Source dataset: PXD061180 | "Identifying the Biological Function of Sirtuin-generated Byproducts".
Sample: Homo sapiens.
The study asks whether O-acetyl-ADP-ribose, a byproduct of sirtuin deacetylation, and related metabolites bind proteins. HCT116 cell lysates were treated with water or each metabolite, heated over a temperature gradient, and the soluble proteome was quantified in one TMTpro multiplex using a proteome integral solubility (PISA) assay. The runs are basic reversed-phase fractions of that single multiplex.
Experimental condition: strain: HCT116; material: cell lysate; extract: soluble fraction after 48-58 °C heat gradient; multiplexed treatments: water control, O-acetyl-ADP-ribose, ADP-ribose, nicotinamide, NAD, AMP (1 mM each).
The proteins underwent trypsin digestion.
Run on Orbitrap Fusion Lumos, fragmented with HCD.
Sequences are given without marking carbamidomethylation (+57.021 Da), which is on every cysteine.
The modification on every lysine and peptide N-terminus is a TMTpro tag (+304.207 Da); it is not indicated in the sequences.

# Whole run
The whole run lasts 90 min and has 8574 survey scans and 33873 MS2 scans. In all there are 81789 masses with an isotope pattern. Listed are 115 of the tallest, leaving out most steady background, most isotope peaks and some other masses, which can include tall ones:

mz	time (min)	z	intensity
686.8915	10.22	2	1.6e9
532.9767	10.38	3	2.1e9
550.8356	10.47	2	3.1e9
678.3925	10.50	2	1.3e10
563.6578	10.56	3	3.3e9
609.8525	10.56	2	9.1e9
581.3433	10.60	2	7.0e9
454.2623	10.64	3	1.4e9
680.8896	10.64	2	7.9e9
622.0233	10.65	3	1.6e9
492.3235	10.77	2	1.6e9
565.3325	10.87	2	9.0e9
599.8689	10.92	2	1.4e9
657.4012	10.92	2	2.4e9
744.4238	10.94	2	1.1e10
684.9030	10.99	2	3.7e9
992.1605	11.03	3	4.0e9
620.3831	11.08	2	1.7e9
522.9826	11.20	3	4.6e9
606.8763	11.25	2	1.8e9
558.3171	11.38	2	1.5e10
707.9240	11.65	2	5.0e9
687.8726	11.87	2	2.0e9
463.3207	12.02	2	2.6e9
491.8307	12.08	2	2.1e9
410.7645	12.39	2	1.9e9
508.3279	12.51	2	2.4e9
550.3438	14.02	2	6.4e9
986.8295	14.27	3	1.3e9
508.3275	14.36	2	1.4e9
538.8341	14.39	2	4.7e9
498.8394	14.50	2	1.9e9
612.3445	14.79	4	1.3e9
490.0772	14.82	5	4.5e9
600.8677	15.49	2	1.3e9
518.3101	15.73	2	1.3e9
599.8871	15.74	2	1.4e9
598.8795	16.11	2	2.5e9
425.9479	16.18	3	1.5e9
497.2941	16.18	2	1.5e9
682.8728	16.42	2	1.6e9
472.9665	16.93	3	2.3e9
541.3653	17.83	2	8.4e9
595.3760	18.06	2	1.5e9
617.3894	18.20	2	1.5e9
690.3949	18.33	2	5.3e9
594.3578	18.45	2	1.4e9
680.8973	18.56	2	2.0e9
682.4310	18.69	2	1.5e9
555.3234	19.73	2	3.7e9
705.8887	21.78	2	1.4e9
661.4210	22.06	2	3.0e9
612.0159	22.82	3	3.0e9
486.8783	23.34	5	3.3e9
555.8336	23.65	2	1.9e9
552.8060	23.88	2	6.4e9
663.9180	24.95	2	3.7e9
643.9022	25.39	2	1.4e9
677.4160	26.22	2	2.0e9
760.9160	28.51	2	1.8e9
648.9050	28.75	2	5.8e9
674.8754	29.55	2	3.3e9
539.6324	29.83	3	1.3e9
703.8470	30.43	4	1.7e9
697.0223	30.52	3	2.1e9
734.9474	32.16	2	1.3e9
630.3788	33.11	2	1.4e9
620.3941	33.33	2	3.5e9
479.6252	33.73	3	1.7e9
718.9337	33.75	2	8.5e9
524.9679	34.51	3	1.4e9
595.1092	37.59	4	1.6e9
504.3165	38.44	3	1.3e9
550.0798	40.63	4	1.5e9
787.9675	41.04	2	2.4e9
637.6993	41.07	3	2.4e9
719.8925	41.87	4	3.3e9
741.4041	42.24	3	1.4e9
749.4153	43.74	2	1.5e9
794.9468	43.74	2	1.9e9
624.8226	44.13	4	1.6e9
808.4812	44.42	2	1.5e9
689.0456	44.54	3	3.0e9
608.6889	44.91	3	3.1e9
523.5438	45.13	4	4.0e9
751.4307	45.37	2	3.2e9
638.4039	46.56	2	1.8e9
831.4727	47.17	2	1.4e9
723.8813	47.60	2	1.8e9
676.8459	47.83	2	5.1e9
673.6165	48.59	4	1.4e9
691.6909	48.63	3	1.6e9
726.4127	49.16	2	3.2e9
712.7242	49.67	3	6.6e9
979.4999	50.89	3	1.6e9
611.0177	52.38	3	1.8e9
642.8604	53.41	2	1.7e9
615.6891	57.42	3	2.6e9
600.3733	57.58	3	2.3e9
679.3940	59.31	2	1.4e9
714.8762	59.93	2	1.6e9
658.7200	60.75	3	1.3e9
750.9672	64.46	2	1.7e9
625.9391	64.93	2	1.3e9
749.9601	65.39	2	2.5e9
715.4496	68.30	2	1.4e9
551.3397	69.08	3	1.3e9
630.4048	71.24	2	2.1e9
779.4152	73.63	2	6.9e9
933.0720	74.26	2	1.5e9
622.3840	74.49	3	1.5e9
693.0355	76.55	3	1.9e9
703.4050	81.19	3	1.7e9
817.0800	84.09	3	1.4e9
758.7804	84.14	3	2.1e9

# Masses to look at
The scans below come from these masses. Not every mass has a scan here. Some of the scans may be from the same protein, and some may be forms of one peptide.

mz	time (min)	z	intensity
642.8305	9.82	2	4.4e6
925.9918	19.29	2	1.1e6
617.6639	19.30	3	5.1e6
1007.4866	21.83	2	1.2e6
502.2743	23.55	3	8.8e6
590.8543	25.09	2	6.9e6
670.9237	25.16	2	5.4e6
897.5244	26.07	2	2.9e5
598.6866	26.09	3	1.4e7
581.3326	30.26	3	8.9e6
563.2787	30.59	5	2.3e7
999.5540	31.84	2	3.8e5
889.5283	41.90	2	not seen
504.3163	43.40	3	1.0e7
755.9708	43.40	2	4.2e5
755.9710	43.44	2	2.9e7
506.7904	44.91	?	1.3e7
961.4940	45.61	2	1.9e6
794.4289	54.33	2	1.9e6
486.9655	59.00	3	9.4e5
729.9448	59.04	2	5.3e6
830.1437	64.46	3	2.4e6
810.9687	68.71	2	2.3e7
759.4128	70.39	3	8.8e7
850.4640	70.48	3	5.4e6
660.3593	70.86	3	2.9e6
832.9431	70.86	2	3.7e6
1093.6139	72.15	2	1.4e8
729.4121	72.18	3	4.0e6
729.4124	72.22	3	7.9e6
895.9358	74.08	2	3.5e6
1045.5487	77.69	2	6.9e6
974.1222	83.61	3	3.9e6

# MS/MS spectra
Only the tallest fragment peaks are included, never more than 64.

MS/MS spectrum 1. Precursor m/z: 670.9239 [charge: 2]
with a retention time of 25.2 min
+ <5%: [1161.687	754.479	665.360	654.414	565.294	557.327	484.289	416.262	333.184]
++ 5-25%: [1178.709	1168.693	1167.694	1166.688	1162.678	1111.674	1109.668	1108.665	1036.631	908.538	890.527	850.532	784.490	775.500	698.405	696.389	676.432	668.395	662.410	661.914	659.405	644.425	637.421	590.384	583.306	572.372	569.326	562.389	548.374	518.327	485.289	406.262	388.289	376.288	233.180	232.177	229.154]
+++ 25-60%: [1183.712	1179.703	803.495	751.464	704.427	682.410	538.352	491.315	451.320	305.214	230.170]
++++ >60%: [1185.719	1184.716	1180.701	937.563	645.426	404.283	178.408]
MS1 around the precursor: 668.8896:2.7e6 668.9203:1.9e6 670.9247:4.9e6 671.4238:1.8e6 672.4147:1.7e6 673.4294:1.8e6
Peak annotations: 404.28 [b1]; 937.56 [y6]; 538.35 [y2]; 451.32 [y1]; 704.43 [b4]; 803.50 [b5]; 751.46 [y4]; 491.32 [b2]; 305.21 [intact tag]; 590.38 [b3]; 376.29 [a1]; 890.53 [b6]; 662.41 [precursor-NH3^2]; 637.42 [y3]; 850.53 [y5]; 775.50 [a5]; 562.39 [a3]; 661.91 [precursor-H2O^2]; 572.37 [b3-H2O]; 676.43 [a4]
Best match: VSVNVSK - confident, 99%

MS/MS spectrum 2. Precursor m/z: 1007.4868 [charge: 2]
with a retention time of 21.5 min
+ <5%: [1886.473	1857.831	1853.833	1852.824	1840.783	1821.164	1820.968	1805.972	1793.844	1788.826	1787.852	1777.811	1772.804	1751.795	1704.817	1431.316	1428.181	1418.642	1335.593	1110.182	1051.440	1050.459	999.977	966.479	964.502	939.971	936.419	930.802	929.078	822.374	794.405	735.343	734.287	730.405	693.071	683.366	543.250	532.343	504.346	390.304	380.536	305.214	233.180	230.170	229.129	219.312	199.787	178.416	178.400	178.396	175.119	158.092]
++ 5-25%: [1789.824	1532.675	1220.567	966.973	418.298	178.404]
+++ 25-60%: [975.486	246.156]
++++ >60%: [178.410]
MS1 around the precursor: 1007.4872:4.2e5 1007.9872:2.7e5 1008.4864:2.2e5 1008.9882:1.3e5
Peak annotations: 975.49 [precursor-CH4SO^2]; 246.16 [y2]; 1220.57 [y12]; 418.30 [b1]; 1532.68 [y15-CH4SO]; 730.41 [b4-CH4SO]; 1704.82 [b14-CH4SO]; 390.30 [a1]; 175.12 [y1]; 305.21 [intact tag]; 794.41 [b4]; 1050.46 [y10]; 936.42 [y9]; 822.37 [y8]; 504.35 [a2]; 532.34 [b2]; 229.13 [y2-NH3]; 735.34 [y7]; 1335.59 [y13]; 1751.80 [b14-NH3]; 964.50 [b6]; 158.09 [y1-NH3]
Best match: INM(+15.99)N(+0.98)GINNSSGMVDAR - confident, 99%

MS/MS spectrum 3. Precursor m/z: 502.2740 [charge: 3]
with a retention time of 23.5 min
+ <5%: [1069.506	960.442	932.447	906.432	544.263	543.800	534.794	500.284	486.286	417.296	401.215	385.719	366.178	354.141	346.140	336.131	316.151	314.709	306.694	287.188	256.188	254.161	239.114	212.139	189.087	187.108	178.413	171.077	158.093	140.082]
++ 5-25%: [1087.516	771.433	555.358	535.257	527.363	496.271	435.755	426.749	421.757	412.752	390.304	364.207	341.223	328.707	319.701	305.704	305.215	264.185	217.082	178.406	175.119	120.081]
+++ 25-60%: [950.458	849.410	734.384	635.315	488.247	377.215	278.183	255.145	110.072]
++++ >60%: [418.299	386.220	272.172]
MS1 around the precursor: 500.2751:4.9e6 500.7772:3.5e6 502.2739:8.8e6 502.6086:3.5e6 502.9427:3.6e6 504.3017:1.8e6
Peak annotations: 272.17 [y2]; 386.22 [b4^2]; 418.30 [b1]; 635.32 [y5]; 110.07 [imm. H]; 377.22 [b4-H2O^2]; 734.38 [y6]; 849.41 [y7]; 278.18 [b2^2]; 488.25 [y4]; 255.15 [y2-NH3]; 950.46 [y8]; 390.30 [a1]; 555.36 [b2]; 175.12 [y1]; 328.71 [b3^2]; 435.76 [b5^2]; 305.22 [intact tag]; 496.27 [precursor-H2O^3]; 319.70 [b3-H2O^2]; 535.26 [y9-H2O^2]; 217.08 [int TD]; 771.43 [b4]; 426.75 [b5-H2O^2]; 1087.52 [y9]; 120.08 [imm. F]; 527.36 [a2]; 354.14 [int HTD]; 1069.51 [y9-H2O]; 543.80 [b7-H2O^2]; 239.11 [int HT]; 544.26 [y9^2]; 932.45 [y8-H2O]; 158.09 [y1-NH3]; 336.13 [int HTD-H2O]; 401.22 [y3]; 316.15 [int TDV]; 189.09 [int TD-CO]; 500.28 [b6-H2O^2]; 254.16 [y2-H2O]
Best match: IHTDVFSEPR - confident, 99%

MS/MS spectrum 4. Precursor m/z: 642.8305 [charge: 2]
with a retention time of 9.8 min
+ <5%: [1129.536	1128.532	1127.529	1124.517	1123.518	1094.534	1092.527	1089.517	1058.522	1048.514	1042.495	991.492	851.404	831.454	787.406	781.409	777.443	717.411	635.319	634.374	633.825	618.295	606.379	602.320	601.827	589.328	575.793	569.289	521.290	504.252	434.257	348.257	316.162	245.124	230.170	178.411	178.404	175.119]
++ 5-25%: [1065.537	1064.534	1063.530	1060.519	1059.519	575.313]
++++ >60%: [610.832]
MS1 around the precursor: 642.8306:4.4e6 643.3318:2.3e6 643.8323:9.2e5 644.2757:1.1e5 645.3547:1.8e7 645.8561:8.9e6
Peak annotations: 610.83 [precursor-CH4SO^2]; 634.37 [b3]; 787.41 [y7-CH4SO]; 434.26 [b1]; 175.12 [y1]; 606.38 [a3]; 717.41 [b4-CH4SO]; 521.29 [b2]; 245.12 [y2-NH3]; 781.41 [b4]; 633.83 [precursor-H2O^2]; 1092.53 [b7-H2O]; 831.45 [b5-CH4SO]; 504.25 [y4]; 851.40 [y7]
Best match: ESLM(+15.99)NQSR - probable, 90%

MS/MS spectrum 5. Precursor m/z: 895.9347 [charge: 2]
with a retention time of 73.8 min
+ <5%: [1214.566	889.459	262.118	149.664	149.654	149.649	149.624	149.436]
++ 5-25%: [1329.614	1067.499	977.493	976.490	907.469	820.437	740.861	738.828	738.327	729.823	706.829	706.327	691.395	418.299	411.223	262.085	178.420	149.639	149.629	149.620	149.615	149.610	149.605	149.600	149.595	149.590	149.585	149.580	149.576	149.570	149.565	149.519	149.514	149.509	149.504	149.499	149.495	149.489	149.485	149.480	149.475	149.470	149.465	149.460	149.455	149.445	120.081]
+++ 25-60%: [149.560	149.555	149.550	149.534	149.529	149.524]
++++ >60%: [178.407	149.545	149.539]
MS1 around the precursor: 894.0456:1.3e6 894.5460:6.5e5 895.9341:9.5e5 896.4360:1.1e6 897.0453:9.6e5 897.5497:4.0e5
Peak annotations: 418.30 [b1]; 1067.50 [b7]; 120.08 [imm. F]; 820.44 [b5]; 907.47 [b6]; 691.40 [b4]; 1214.57 [b8]; 889.46 [b6-H2O]
Best match: LGTDESCFNM(+15.99)ILA - likely, 80%

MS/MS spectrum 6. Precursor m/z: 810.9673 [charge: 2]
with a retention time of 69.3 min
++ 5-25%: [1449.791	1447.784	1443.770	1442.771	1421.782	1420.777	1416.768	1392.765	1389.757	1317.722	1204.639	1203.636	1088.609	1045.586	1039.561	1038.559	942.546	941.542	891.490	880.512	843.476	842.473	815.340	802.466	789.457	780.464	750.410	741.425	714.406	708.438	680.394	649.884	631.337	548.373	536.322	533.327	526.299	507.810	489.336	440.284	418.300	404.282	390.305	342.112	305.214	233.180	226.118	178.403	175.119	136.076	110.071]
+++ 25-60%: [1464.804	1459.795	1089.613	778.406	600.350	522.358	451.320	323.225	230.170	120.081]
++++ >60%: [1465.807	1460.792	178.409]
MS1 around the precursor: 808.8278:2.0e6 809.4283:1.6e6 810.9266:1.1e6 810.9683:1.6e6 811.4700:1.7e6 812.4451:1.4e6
Peak annotations: 120.08 [imm. F]; 533.33 [b2]; 305.21 [intact tag]; 418.30 [b1]; 1088.61 [y10]; 175.12 [y1]; 741.43 [y7]; 843.48 [y8 isotope]; 880.51 [b5]; 680.39 [b3]; 842.47 [y8]; 390.31 [a1]; 1203.64 [y11]; 942.55 [y9 isotope]; 941.54 [y9]; 526.30 [y5-NH3]
Best match: LDFVTPTPLGTR - probable, 90%

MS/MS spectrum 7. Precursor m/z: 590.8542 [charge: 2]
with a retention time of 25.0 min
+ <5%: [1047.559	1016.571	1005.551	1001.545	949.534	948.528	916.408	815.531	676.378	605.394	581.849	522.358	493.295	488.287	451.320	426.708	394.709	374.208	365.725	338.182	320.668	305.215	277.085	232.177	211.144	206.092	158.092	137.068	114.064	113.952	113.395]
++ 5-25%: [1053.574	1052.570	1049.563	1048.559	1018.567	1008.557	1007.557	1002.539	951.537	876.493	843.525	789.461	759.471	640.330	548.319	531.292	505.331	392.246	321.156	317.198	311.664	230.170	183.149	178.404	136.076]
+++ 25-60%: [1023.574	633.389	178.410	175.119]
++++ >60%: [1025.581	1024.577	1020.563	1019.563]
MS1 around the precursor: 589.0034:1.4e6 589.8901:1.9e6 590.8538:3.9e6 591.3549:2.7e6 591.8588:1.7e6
Peak annotations: 633.39 [b3]; 175.12 [y1]; 531.29 [y4-NH3]; 548.32 [y4]; 843.53 [b5]; 321.16 [y2-NH3]; 505.33 [b2]; 392.25 [b1]; 136.08 [imm. Y]; 789.46 [y6]; 815.53 [a5]; 605.39 [a3]; 374.21 [int PLY]; 581.85 [precursor-H2O^2]; 338.18 [y2]; 158.09 [y1-NH3]; 676.38 [y5]; 305.22 [intact tag]
Best match: SLQPLYR - confident, 99%

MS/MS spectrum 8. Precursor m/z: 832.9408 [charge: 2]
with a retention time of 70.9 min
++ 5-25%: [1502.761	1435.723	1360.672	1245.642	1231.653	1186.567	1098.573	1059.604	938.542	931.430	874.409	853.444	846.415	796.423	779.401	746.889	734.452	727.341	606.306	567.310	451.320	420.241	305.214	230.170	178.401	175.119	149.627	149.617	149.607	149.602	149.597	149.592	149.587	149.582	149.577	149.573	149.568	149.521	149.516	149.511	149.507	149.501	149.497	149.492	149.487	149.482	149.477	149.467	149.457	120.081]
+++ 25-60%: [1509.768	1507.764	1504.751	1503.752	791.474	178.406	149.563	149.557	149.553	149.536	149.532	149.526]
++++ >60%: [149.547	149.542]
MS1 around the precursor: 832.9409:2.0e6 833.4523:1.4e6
Peak annotations: 791.47 [y4]; 451.32 [y1]; 420.24 [b1]; 734.45 [y3]; 931.43 [b5]; 727.34 [b3]; 305.21 [intact tag]; 874.41 [b4]; 938.54 [y5]; 846.42 [a4]; 120.08 [imm. F]; 1245.64 [y7]; 567.31 [b2]; 1098.57 [y6]
Best match: DFCFGPWK - probable, 90%

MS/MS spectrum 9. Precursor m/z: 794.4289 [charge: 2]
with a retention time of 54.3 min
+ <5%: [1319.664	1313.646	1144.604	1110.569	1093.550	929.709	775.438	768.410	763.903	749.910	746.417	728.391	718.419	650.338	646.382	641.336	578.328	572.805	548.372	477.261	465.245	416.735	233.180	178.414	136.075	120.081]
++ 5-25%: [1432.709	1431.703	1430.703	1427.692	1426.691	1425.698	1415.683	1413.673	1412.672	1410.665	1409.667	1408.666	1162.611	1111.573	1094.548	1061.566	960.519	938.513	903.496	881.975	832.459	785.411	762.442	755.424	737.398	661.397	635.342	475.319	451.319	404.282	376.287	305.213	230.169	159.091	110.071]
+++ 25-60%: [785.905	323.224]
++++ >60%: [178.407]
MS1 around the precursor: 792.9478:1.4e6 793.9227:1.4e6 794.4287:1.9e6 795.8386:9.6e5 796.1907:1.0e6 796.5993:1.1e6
Peak annotations: -
Best match: unassigned

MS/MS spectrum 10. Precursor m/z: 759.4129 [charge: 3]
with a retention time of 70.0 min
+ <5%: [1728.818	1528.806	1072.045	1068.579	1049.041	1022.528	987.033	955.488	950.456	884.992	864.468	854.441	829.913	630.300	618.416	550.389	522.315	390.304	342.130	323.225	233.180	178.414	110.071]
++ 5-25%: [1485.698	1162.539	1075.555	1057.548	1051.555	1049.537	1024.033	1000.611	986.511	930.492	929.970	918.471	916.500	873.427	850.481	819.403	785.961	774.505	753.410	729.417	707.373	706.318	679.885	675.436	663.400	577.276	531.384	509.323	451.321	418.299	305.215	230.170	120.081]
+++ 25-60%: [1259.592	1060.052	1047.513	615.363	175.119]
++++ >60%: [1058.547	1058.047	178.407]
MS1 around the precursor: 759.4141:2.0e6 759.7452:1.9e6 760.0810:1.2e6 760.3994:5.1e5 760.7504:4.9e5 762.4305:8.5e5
Peak annotations: 1047.51 [y8]; 1259.59 [y10]; 615.36 [b9^2]; 175.12 [y1]; 850.48 [b13^2]; 509.32 [b7^2]; 1051.56 [b16^2]; 418.30 [b1]; 930.49 [b14^2]; 929.97 [y16^2]; 577.28 [y4]; 729.42 [b11^2]; 785.96 [b12^2]; 918.47 [y7]; 753.41 [precursor-H2O^3]; 675.44 [b4]; 679.89 [b10^2]; 819.40 [y6]; 531.38 [b2]; 774.51 [b5]; 1162.54 [y9]; 873.43 [y15^2]; 305.22 [intact tag]; 1485.70 [y12-NH3]; 706.32 [y5]; 1000.61 [b7-NH3]; 630.30 [y10^2]; 987.03 [b15^2]; 390.30 [a1]; 1728.82 [y15-NH3]; 342.13 [int PDE]; 618.42 [b3]; 829.91 [y14^2]
Best match: LISGVSRPDEVLECIER - confident, 99%

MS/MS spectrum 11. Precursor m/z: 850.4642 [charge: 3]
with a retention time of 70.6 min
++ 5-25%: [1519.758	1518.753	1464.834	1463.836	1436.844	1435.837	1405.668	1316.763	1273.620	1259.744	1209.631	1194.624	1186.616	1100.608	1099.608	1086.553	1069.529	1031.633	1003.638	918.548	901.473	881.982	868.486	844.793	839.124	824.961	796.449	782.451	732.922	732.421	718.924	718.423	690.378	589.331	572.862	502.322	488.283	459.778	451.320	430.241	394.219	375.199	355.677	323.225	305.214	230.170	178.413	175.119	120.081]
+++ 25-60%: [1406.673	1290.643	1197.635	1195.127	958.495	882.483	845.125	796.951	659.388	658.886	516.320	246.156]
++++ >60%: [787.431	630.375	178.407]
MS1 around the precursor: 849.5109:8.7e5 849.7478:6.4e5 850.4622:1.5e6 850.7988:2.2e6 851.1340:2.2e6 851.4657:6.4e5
Peak annotations: 630.38 [b9^2]; 787.43 [y7]; 958.50 [y9]; 1290.64 [y12]; 659.39 [b10^2 isotope]; 845.13 [precursor-NH3^3 isotope]; 658.89 [b10^2]; 882.48 [b14^2 isotope]; 246.16 [y2]; 796.95 [b12^2 isotope]; 516.32 [b7^2]; 1406.67 [y13 isotope]; 1086.55 [y10]; 732.92 [b11^2 isotope]; 1405.67 [y13]; 844.79 [precursor-NH3^3]; 175.12 [y1]; 1259.74 [b9]; 120.08 [imm. F]; 796.45 [b12^2]; 881.98 [b14^2]; 572.86 [b8^2]; 901.47 [y8]; 824.96 [b13^2]; 732.42 [b11^2]; 1316.76 [b10]; 1031.63 [b7]; 589.33 [y5]; 1069.53 [y10-NH3]; 1464.83 [b11 isotope]; 690.38 [y6]; 1436.84 [a11 isotope]; 459.78 [b6^2]; 1519.76 [y14 isotope]; 1463.84 [b11]; 394.22 [y7^2]; 1435.84 [a11]; 488.28 [y4]; 918.55 [b6]; 1518.75 [y14]; 1003.64 [a7]; 305.21 [intact tag]; 1273.62 [y12-NH3]; 375.20 [y3]
Best match: RPVGGFLLDGFQGNPTTLEAR - confident, 99%

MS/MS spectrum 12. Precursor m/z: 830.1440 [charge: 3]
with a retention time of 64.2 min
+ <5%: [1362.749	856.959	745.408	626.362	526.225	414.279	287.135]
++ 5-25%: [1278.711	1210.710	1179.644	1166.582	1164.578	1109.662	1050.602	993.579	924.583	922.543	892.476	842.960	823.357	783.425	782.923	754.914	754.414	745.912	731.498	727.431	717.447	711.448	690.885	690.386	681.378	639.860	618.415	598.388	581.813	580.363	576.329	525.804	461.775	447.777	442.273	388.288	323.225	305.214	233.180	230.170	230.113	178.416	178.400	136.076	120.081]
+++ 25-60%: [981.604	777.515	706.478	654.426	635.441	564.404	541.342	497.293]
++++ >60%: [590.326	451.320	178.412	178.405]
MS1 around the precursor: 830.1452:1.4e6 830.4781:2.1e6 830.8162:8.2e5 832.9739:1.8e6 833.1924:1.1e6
Peak annotations: 451.32 [y1]; 590.33 [b9^2]; 564.40 [y2]; 635.44 [y3]; 706.48 [y4]; 654.43 [b3]; 541.34 [b2]; 777.52 [y5]; 497.29 [b7^2]; 981.60 [y7]; 783.43 [b13^2 isotope]; 442.27 [b1]; 639.86 [b10^2]; 461.78 [b6^2]; 681.38 [b11-H2O^2]; 711.45 [b4]; 525.80 [b8^2]; 782.92 [b13^2]; 1179.64 [b9]; 1278.71 [b10]; 305.21 [intact tag]; 993.58 [b7]; 924.58 [y6]; 120.08 [imm. F]; 690.89 [b11^2 isotope]; 754.91 [b12^2 isotope]; 922.54 [b6]; 690.39 [b11^2]; 1210.71 [y9]; 581.81 [b9-NH3^2]; 754.41 [b12^2]; 1050.60 [b8]; 230.11 [int TQ]; 745.91 [b12-H2O^2 isotope]; 1109.66 [y8]; 618.42 [y3-NH3]; 414.28 [a1]; 287.14 [int TQG]; 745.41 [b12-H2O^2]
Best match: HVLGPNAGEVTQGFAAALK - confident, 99%

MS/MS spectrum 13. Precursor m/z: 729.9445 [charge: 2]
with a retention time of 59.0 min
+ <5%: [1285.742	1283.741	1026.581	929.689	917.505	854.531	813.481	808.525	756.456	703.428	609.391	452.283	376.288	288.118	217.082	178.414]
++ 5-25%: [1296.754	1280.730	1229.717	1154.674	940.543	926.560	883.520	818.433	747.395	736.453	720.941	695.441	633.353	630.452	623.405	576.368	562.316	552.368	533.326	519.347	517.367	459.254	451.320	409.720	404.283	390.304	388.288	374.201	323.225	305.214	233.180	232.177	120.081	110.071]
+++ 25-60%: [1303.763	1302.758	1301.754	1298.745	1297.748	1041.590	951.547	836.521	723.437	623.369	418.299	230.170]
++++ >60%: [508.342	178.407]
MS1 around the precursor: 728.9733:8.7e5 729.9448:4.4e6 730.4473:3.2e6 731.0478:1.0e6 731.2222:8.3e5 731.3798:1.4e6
Peak annotations: 418.30 [b1]; 1041.59 [y7]; 305.21 [intact tag]; 451.32 [y1]; 390.30 [a1]; 533.33 [b2]; 552.37 [y2]; 926.56 [y6]; 120.08 [imm. F]; 720.94 [precursor-H2O^2]; 756.46 [y4]; 813.48 [y5]; 703.43 [b4]; 609.39 [y3]
Best match: IDLGFGTK - confident, 99%

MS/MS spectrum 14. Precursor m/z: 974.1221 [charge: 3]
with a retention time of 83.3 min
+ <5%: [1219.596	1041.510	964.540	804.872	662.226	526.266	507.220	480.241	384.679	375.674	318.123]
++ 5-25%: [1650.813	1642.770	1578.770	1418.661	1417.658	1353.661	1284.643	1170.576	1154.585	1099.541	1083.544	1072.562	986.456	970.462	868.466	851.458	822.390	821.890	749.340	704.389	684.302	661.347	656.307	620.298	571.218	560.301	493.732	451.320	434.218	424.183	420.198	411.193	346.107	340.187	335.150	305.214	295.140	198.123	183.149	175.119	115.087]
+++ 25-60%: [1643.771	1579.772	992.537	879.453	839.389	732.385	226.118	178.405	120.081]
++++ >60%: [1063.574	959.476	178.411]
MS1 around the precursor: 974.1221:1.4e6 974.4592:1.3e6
Peak annotations: -
Best match: not identified

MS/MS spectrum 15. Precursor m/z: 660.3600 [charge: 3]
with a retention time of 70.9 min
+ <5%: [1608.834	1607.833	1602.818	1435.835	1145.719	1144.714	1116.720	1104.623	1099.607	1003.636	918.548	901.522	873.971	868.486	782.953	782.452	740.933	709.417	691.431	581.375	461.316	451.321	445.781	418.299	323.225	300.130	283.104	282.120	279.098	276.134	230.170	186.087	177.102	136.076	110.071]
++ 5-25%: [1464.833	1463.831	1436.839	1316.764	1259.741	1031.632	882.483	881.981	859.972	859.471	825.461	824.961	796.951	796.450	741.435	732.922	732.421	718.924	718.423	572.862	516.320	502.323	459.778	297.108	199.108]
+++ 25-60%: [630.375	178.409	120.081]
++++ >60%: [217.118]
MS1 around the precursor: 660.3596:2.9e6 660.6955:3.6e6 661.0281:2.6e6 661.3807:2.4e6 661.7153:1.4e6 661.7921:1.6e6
Relative to scan 11, the neutral mass is about 570.31 Da lighter. Recurring here: scan 11's b9, b9^2, b10, b11, b11^2, b12^2, b13^2 and b14^2. Shifted by that mass: that scan's y7 to 217.12 (y2 here).
Peak annotations: 217.12 [y2]; 630.38 [b9^2]; 120.08 [imm. F]; 732.92 [b11^2 isotope]; 516.32 [b7^2]; 796.95 [b12^2 isotope]; 732.42 [b11^2]; 572.86 [b8^2]; 882.48 [b14^2 isotope]; 796.45 [b12^2]; 1316.76 [b10]; 1259.74 [b9]; 199.11 [y2-H2O]; 824.96 [b13^2]; 1436.84 [a11 isotope]; 881.98 [b14^2]; 1464.83 [b11 isotope]; 459.78 [b6^2]; 1031.63 [b7]; 1463.83 [b11]; 1435.84 [a11]; 1116.72 [a8]; 918.55 [b6]; 461.32 [b1]; 1003.64 [a7]; 1145.72 [b8 isotope]; 1144.71 [b8]; 300.13 [int QGN]; 901.52 [b6-NH3]; 276.13 [int FQ]; 186.09 [int QG]
Best match: RPVGGFLLDGFQGNPT - confident, 99%

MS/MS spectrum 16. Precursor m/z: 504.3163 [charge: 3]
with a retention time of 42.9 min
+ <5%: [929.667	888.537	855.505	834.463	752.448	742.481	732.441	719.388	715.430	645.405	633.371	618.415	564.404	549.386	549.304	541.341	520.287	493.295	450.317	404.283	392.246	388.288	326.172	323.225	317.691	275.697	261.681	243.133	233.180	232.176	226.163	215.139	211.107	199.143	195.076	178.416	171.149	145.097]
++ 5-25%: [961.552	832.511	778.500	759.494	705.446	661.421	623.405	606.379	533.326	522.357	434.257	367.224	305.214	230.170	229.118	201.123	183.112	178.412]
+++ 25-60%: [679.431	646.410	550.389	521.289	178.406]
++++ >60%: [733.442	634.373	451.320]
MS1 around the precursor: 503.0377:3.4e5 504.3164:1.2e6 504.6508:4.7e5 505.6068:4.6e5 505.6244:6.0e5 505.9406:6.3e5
Peak annotations: 634.37 [b3]; 451.32 [y1]; 733.44 [b4]; 550.39 [y2]; 521.29 [b2]; 679.43 [y3]; 229.12 [int VE]; 832.51 [b5]; 201.12 [int VE-CO]; 961.55 [b6]; 606.38 [a3]; 778.50 [y4]; 661.42 [y3-H2O]; 305.21 [intact tag]; 705.45 [a4]; 392.25 [b1]; 275.70 [y2^2]; 226.16 [y1^2]; 199.14 [int VV]; 171.15 [int VV-CO]; 243.13 [int EL]; 211.11 [int VE-H2O]; 493.30 [a2]; 215.14 [int EL-CO]; 715.43 [b4-H2O]
Best match: SELVVEVK - confident, 99%

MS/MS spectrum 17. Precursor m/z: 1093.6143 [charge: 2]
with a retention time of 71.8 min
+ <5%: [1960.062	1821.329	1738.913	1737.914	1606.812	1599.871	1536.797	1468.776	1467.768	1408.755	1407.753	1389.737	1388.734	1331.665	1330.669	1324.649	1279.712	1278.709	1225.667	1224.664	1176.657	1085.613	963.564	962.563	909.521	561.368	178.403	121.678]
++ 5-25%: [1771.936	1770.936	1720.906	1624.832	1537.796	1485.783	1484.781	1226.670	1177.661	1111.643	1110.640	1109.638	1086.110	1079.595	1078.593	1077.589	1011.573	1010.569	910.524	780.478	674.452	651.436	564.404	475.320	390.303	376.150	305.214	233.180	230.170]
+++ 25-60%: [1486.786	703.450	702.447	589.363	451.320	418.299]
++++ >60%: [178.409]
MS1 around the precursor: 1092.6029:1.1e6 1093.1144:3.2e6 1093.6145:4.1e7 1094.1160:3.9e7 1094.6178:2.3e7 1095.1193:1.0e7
Peak annotations: 702.45 [b4]; 589.36 [b3]; 451.32 [y1]; 418.30 [b1]; 651.44 [y3]; 674.45 [a4]; 305.21 [intact tag]; 564.40 [y2]; 780.48 [y4]; 1077.59 [b7]; 390.30 [a1]; 475.32 [b2]; 376.15 [int PYD]; 1109.64 [y7]; 1010.57 [y6]; 1484.78 [y10]; 909.52 [y5]; 561.37 [a3]; 962.56 [b6]; 1176.66 [b8]; 1388.73 [b10-H2O]; 1224.66 [y8]
Best match: LGNLPYDVTEESIK - confident, 99%

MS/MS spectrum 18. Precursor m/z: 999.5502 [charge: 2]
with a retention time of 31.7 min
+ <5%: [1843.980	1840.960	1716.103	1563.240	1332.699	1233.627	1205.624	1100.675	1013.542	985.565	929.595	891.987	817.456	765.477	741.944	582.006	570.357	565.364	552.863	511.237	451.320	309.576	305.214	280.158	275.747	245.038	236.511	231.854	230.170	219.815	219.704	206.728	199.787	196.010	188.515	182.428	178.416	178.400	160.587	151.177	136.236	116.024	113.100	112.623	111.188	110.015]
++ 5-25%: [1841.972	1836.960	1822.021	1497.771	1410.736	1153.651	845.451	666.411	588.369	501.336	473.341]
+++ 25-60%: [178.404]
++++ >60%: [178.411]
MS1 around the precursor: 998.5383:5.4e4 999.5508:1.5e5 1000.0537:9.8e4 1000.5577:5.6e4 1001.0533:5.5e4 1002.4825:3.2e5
Peak annotations: 1410.74 [y10]; 501.34 [b2]; 588.37 [b3]; 666.41 [y3]; 1153.65 [y8]; 845.45 [b5]; 1497.77 [y11]; 473.34 [a2]; 305.21 [intact tag]; 985.57 [y6]; 765.48 [y4]; 451.32 [y1]; 1332.70 [b10]; 565.36 [y2]; 1205.62 [a9]; 817.46 [a5]; 1013.54 [b7]; 570.36 [b3-H2O]; 1233.63 [b9]
Best match: PVSPCPAGYVTNK - confident, 99%

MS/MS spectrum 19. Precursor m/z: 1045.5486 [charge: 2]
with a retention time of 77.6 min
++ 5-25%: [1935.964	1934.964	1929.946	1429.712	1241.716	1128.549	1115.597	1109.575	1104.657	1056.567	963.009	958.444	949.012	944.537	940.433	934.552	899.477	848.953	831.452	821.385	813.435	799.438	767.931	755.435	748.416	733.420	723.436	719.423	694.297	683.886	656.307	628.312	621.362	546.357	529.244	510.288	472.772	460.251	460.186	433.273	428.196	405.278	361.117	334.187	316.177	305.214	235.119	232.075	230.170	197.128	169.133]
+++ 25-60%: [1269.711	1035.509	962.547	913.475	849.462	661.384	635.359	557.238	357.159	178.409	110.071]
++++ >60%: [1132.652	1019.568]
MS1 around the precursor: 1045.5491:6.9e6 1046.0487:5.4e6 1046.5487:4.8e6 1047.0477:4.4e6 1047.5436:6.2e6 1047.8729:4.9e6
Peak annotations: 1132.65 [b8]; 1019.57 [b7]; 913.48 [b14^2]; 1269.71 [b9]; 635.36 [b9^2]; 557.24 [int PVCAE]; 849.46 [b5]; 661.38 [b3]; 962.55 [b6]; 357.16 [int PVC]; 110.07 [imm. H]; 361.12 [int CAE]; 733.42 [b11^2]; 433.27 [b1]; 1104.66 [a8]; 656.31 [int PVCAEV]; 940.43 [y8-H2O]; 821.39 [y7]; 958.44 [y8]; 813.44 [b12^2]; 848.95 [b13^2]; 963.01 [b15^2]; 428.20 [int PVCA]; 1241.72 [a9]; 683.89 [b10^2]; 460.19 [int VCAE]; 748.42 [b4]; 235.12 [int HP]; 546.36 [b2]; 1429.71 [y13]; 831.45 [b5-H2O]; 944.54 [b6-H2O]; 1128.55 [y10]; 232.08 [int CA]; 169.13 [int PV-CO]; 405.28 [a1]; 197.13 [int PV]; 334.19 [int HPV]; 305.21 [intact tag]; 934.55 [a6]
Best match: QLDSTIGIHPVCAEVF - confident, 99%

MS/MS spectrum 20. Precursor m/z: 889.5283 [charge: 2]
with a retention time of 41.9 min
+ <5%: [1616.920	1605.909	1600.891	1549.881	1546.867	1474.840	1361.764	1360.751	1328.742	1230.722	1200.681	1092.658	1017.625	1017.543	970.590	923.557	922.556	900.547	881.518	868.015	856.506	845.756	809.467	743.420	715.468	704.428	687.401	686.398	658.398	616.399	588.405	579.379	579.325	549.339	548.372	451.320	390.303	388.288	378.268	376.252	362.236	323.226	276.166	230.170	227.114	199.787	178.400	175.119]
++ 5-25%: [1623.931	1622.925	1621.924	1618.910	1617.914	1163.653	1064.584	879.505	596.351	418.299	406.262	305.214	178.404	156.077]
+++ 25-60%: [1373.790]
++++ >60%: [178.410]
Peak annotations: 418.30 [b1]; 305.21 [intact tag]; 549.34 [b2]; 1092.66 [y7]; 451.32 [y1]; 856.51 [b5]; 809.47 [y4]; 743.42 [b4]; 1361.76 [y9 isotope]; 686.40 [b3]; 390.30 [a1]; 1360.75 [y9]; 922.56 [y5]; 579.38 [y2]; 1017.63 [y6-H2O]; 658.40 [a3]
Best match: LMHGILTEQK - probable, 90%

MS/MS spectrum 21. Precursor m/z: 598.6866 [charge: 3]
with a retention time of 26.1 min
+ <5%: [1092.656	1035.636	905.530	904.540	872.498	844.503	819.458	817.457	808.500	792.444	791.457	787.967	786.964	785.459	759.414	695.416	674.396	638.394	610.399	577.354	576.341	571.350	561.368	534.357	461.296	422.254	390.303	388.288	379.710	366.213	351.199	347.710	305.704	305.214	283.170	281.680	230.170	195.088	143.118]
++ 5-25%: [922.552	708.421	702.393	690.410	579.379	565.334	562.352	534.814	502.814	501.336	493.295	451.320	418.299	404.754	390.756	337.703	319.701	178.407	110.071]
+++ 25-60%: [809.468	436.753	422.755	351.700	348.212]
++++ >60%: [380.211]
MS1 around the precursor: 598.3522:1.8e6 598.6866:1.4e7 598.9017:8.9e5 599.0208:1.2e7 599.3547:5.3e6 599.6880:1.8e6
Relative to scan 20, the neutral mass is about 16.00 Da heavier. Shared peaks include that scan's b1, y1, y2, y4, y5 and y7. Moved by the same mass: scan 20's b2 to 565.33, b3 to 702.39, b4 to 759.41, b5 to 872.50.
Peak annotations: 380.21 [b4^2]; 809.47 [y4]; 436.75 [b5^2]; 351.70 [b3^2]; 451.32 [y1]; 922.55 [y5]; 579.38 [y2]; 708.42 [y3]; 565.33 [b2]; 110.07 [imm. H]; 418.30 [b1]; 534.81 [b7-H2O^2]; 562.35 [y2-NH3]; 501.34 [b2-CH4SO]; 493.30 [b6^2]; 690.41 [y3-H2O]; 702.39 [b3]; 695.42 [b4-CH4SO]; 1092.66 [y7]; 1035.64 [y6]; 638.39 [b3-CH4SO]; 305.21 [intact tag]; 759.41 [b4]; 390.30 [a1]; 872.50 [b5]; 791.46 [y4-H2O]; 808.50 [b5-CH4SO]; 904.54 [y5-H2O]; 561.37 [y2-H2O]; 577.35 [precursor-CH4SO^3]; 195.09 [int HG]; 281.68 [y2-NH3^2]; 792.44 [y4-NH3]; 674.40 [a3]; 844.50 [a5]; 905.53 [y5-NH3]
Best match: LM(+15.99)HGILTEQK - confident, 99%

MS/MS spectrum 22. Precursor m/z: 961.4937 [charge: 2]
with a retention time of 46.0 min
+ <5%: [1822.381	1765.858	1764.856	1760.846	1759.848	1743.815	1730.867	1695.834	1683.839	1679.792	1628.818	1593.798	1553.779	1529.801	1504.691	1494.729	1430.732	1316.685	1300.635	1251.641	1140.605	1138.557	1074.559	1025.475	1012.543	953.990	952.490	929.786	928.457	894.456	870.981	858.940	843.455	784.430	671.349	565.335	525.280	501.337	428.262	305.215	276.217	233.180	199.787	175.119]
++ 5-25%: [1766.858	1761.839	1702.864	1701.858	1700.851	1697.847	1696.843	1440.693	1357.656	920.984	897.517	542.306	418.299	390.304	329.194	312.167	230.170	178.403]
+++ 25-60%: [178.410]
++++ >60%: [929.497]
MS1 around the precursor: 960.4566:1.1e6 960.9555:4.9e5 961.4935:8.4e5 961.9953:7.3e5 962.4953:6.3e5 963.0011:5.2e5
Peak annotations: 929.50 [precursor-CH4SO^2]; 897.52 [y8]; 1440.69 [y13-CH4SO]; 418.30 [b1]; 329.19 [y3]; 542.31 [y5]; 390.30 [a1]; 312.17 [y3-NH3]; 1357.66 [y12]; 305.22 [intact tag]; 1138.56 [b7]; 1025.48 [b6]; 1430.73 [b10-CH4SO]; 1504.69 [y13]; 175.12 [y1]; 671.35 [y6]; 1316.69 [b9-CH4SO]; 952.49 [precursor-H2O^2]; 428.26 [y4]; 784.43 [y7]; 1012.54 [y9]; 1529.80 [b11-CH4SO]; 1074.56 [b7-CH4SO]; 1251.64 [b8]; 501.34 [b2-CH4SO]; 1300.64 [y11]; 1140.61 [y10]; 565.34 [b2]; 525.28 [y5-NH3]; 1593.80 [b11]; 1494.73 [b10]
Best match: LM(+15.99)GCQDILENVPGR - confident, 99%

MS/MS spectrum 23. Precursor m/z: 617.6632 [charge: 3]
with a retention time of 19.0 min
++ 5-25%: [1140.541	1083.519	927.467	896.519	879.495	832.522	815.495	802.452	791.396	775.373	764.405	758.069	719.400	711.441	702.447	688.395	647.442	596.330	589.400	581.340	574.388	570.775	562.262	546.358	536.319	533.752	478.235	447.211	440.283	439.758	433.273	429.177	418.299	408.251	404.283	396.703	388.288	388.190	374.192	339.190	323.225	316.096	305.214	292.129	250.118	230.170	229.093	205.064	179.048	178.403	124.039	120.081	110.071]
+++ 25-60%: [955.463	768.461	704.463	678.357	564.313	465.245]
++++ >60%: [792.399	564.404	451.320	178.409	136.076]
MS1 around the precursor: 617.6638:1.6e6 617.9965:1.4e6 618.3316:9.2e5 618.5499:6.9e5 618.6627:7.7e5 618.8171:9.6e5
Peak annotations: 792.40 [b4]; 451.32 [y1]; 136.08 [imm. Y]; 564.40 [y2]; 465.25 [b1]; 704.46 [y4-CH4SO]; 768.46 [y4]; 678.36 [b3]; 564.31 [b2]; 955.46 [b5]; 305.21 [intact tag]; 775.37 [b4-NH3]; 927.47 [a5]; 647.44 [y3-CH4SO]; 764.41 [a4]; 832.52 [y5-CH4SO]; 205.06 [int GM(+15.99)]; 1083.52 [b6]; 896.52 [y5]; 536.32 [a2]; 292.13 [int YQ]; 596.33 [precursor-CH4SO^3]; 711.44 [y3]; 1140.54 [b7]; 229.09 [int NN]; 879.50 [y5-NH3]
Best match: CVNNYQGM(+15.99)LK - confident, 99%

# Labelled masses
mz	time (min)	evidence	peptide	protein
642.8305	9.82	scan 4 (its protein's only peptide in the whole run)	ESLM(+15.99)NQSR	COMMD1 (rests on one peptide)
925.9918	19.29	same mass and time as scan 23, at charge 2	CVNNYQGM(+15.99)LK	TIPRL
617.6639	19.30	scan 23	CVNNYQGM(+15.99)LK	TIPRL
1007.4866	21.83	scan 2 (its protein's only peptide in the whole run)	INM(+15.99)N(+0.98)GINNSSGMVDAR	UBE2V2 (rests on one peptide)
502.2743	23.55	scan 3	IHTDVFSEPR	PKN2
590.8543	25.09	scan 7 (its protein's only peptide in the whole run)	SLQPLYR	DNASE2 (rests on one peptide)
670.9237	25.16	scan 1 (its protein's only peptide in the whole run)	VSVNVSK	TSEN2 (rests on one peptide)
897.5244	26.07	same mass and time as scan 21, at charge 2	LM(+15.99)HGILTEQK	HSD17B11
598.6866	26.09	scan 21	LM(+15.99)HGILTEQK	HSD17B11
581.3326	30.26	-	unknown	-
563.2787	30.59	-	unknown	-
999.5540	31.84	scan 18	PVSPCPAGYVTNK	QTRT2
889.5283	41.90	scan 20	LMHGILTEQK	HSD17B11
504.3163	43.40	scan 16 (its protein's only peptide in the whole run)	SELVVEVK	MCAM (rests on one peptide)
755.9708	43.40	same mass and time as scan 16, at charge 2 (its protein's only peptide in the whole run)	SELVVEVK	MCAM (rests on one peptide)
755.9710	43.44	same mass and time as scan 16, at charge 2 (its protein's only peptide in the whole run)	SELVVEVK	MCAM (rests on one peptide)
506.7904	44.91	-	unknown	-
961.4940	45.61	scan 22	LM(+15.99)GCQDILENVPGR	PKN2
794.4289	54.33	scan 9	unknown	-
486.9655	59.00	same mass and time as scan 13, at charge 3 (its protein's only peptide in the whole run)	IDLGFGTK	CIP2A (rests on one peptide)
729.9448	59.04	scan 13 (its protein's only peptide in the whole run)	IDLGFGTK	CIP2A (rests on one peptide)
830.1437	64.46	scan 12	HVLGPNAGEVTQGFAAALK	TXNRD1
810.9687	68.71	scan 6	LDFVTPTPLGTR	TXNRD1
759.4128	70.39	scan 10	LISGVSRPDEVLECIER	QTRT2
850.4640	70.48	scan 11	RPVGGFLLDGFQGNPTTLEAR	QTRT2
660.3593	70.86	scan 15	RPVGGFLLDGFQGNPT	QTRT2
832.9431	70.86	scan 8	DFCFGPWK	TIPRL
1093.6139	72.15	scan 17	LGNLPYDVTEESIK	EIF4B
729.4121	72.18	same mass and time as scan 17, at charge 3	LGNLPYDVTEESIK	EIF4B
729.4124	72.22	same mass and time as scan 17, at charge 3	LGNLPYDVTEESIK	EIF4B
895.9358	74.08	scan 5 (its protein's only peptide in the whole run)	LGTDESCFNM(+15.99)ILA (uncertain)	ANXA7, if the peptide is right (rests on one peptide)
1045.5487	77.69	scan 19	QLDSTIGIHPVCAEVF	TXNRD1
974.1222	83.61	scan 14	unknown	-

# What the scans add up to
- Scans 3 and 22: 2 peptides of Serine/threonine-protein kinase N2 (PKN2, Q16513). These scans cover residues 335-348 and 749-758 of its 984 residues.
- Scans 6, 12 and 19: 3 peptides of Thioredoxin reductase 1, cytoplasmic (TXNRD1, Q16881). These scans cover residues 191-202, 589-607 and 614-629 of its 649 residues.
- Scans 8 and 23: 2 peptides of TIP41-like protein (TIPRL, O75663). These scans cover residues 12-19 and 75-84 of its 272 residues.
- Scans 10, 11, 15 and 18: 4 peptides of Queuine tRNA-ribosyltransferase accessory subunit 2 (QTRT2, Q9H974). These scans cover residues 99-111, 212-232 and 250-266 of its 415 residues.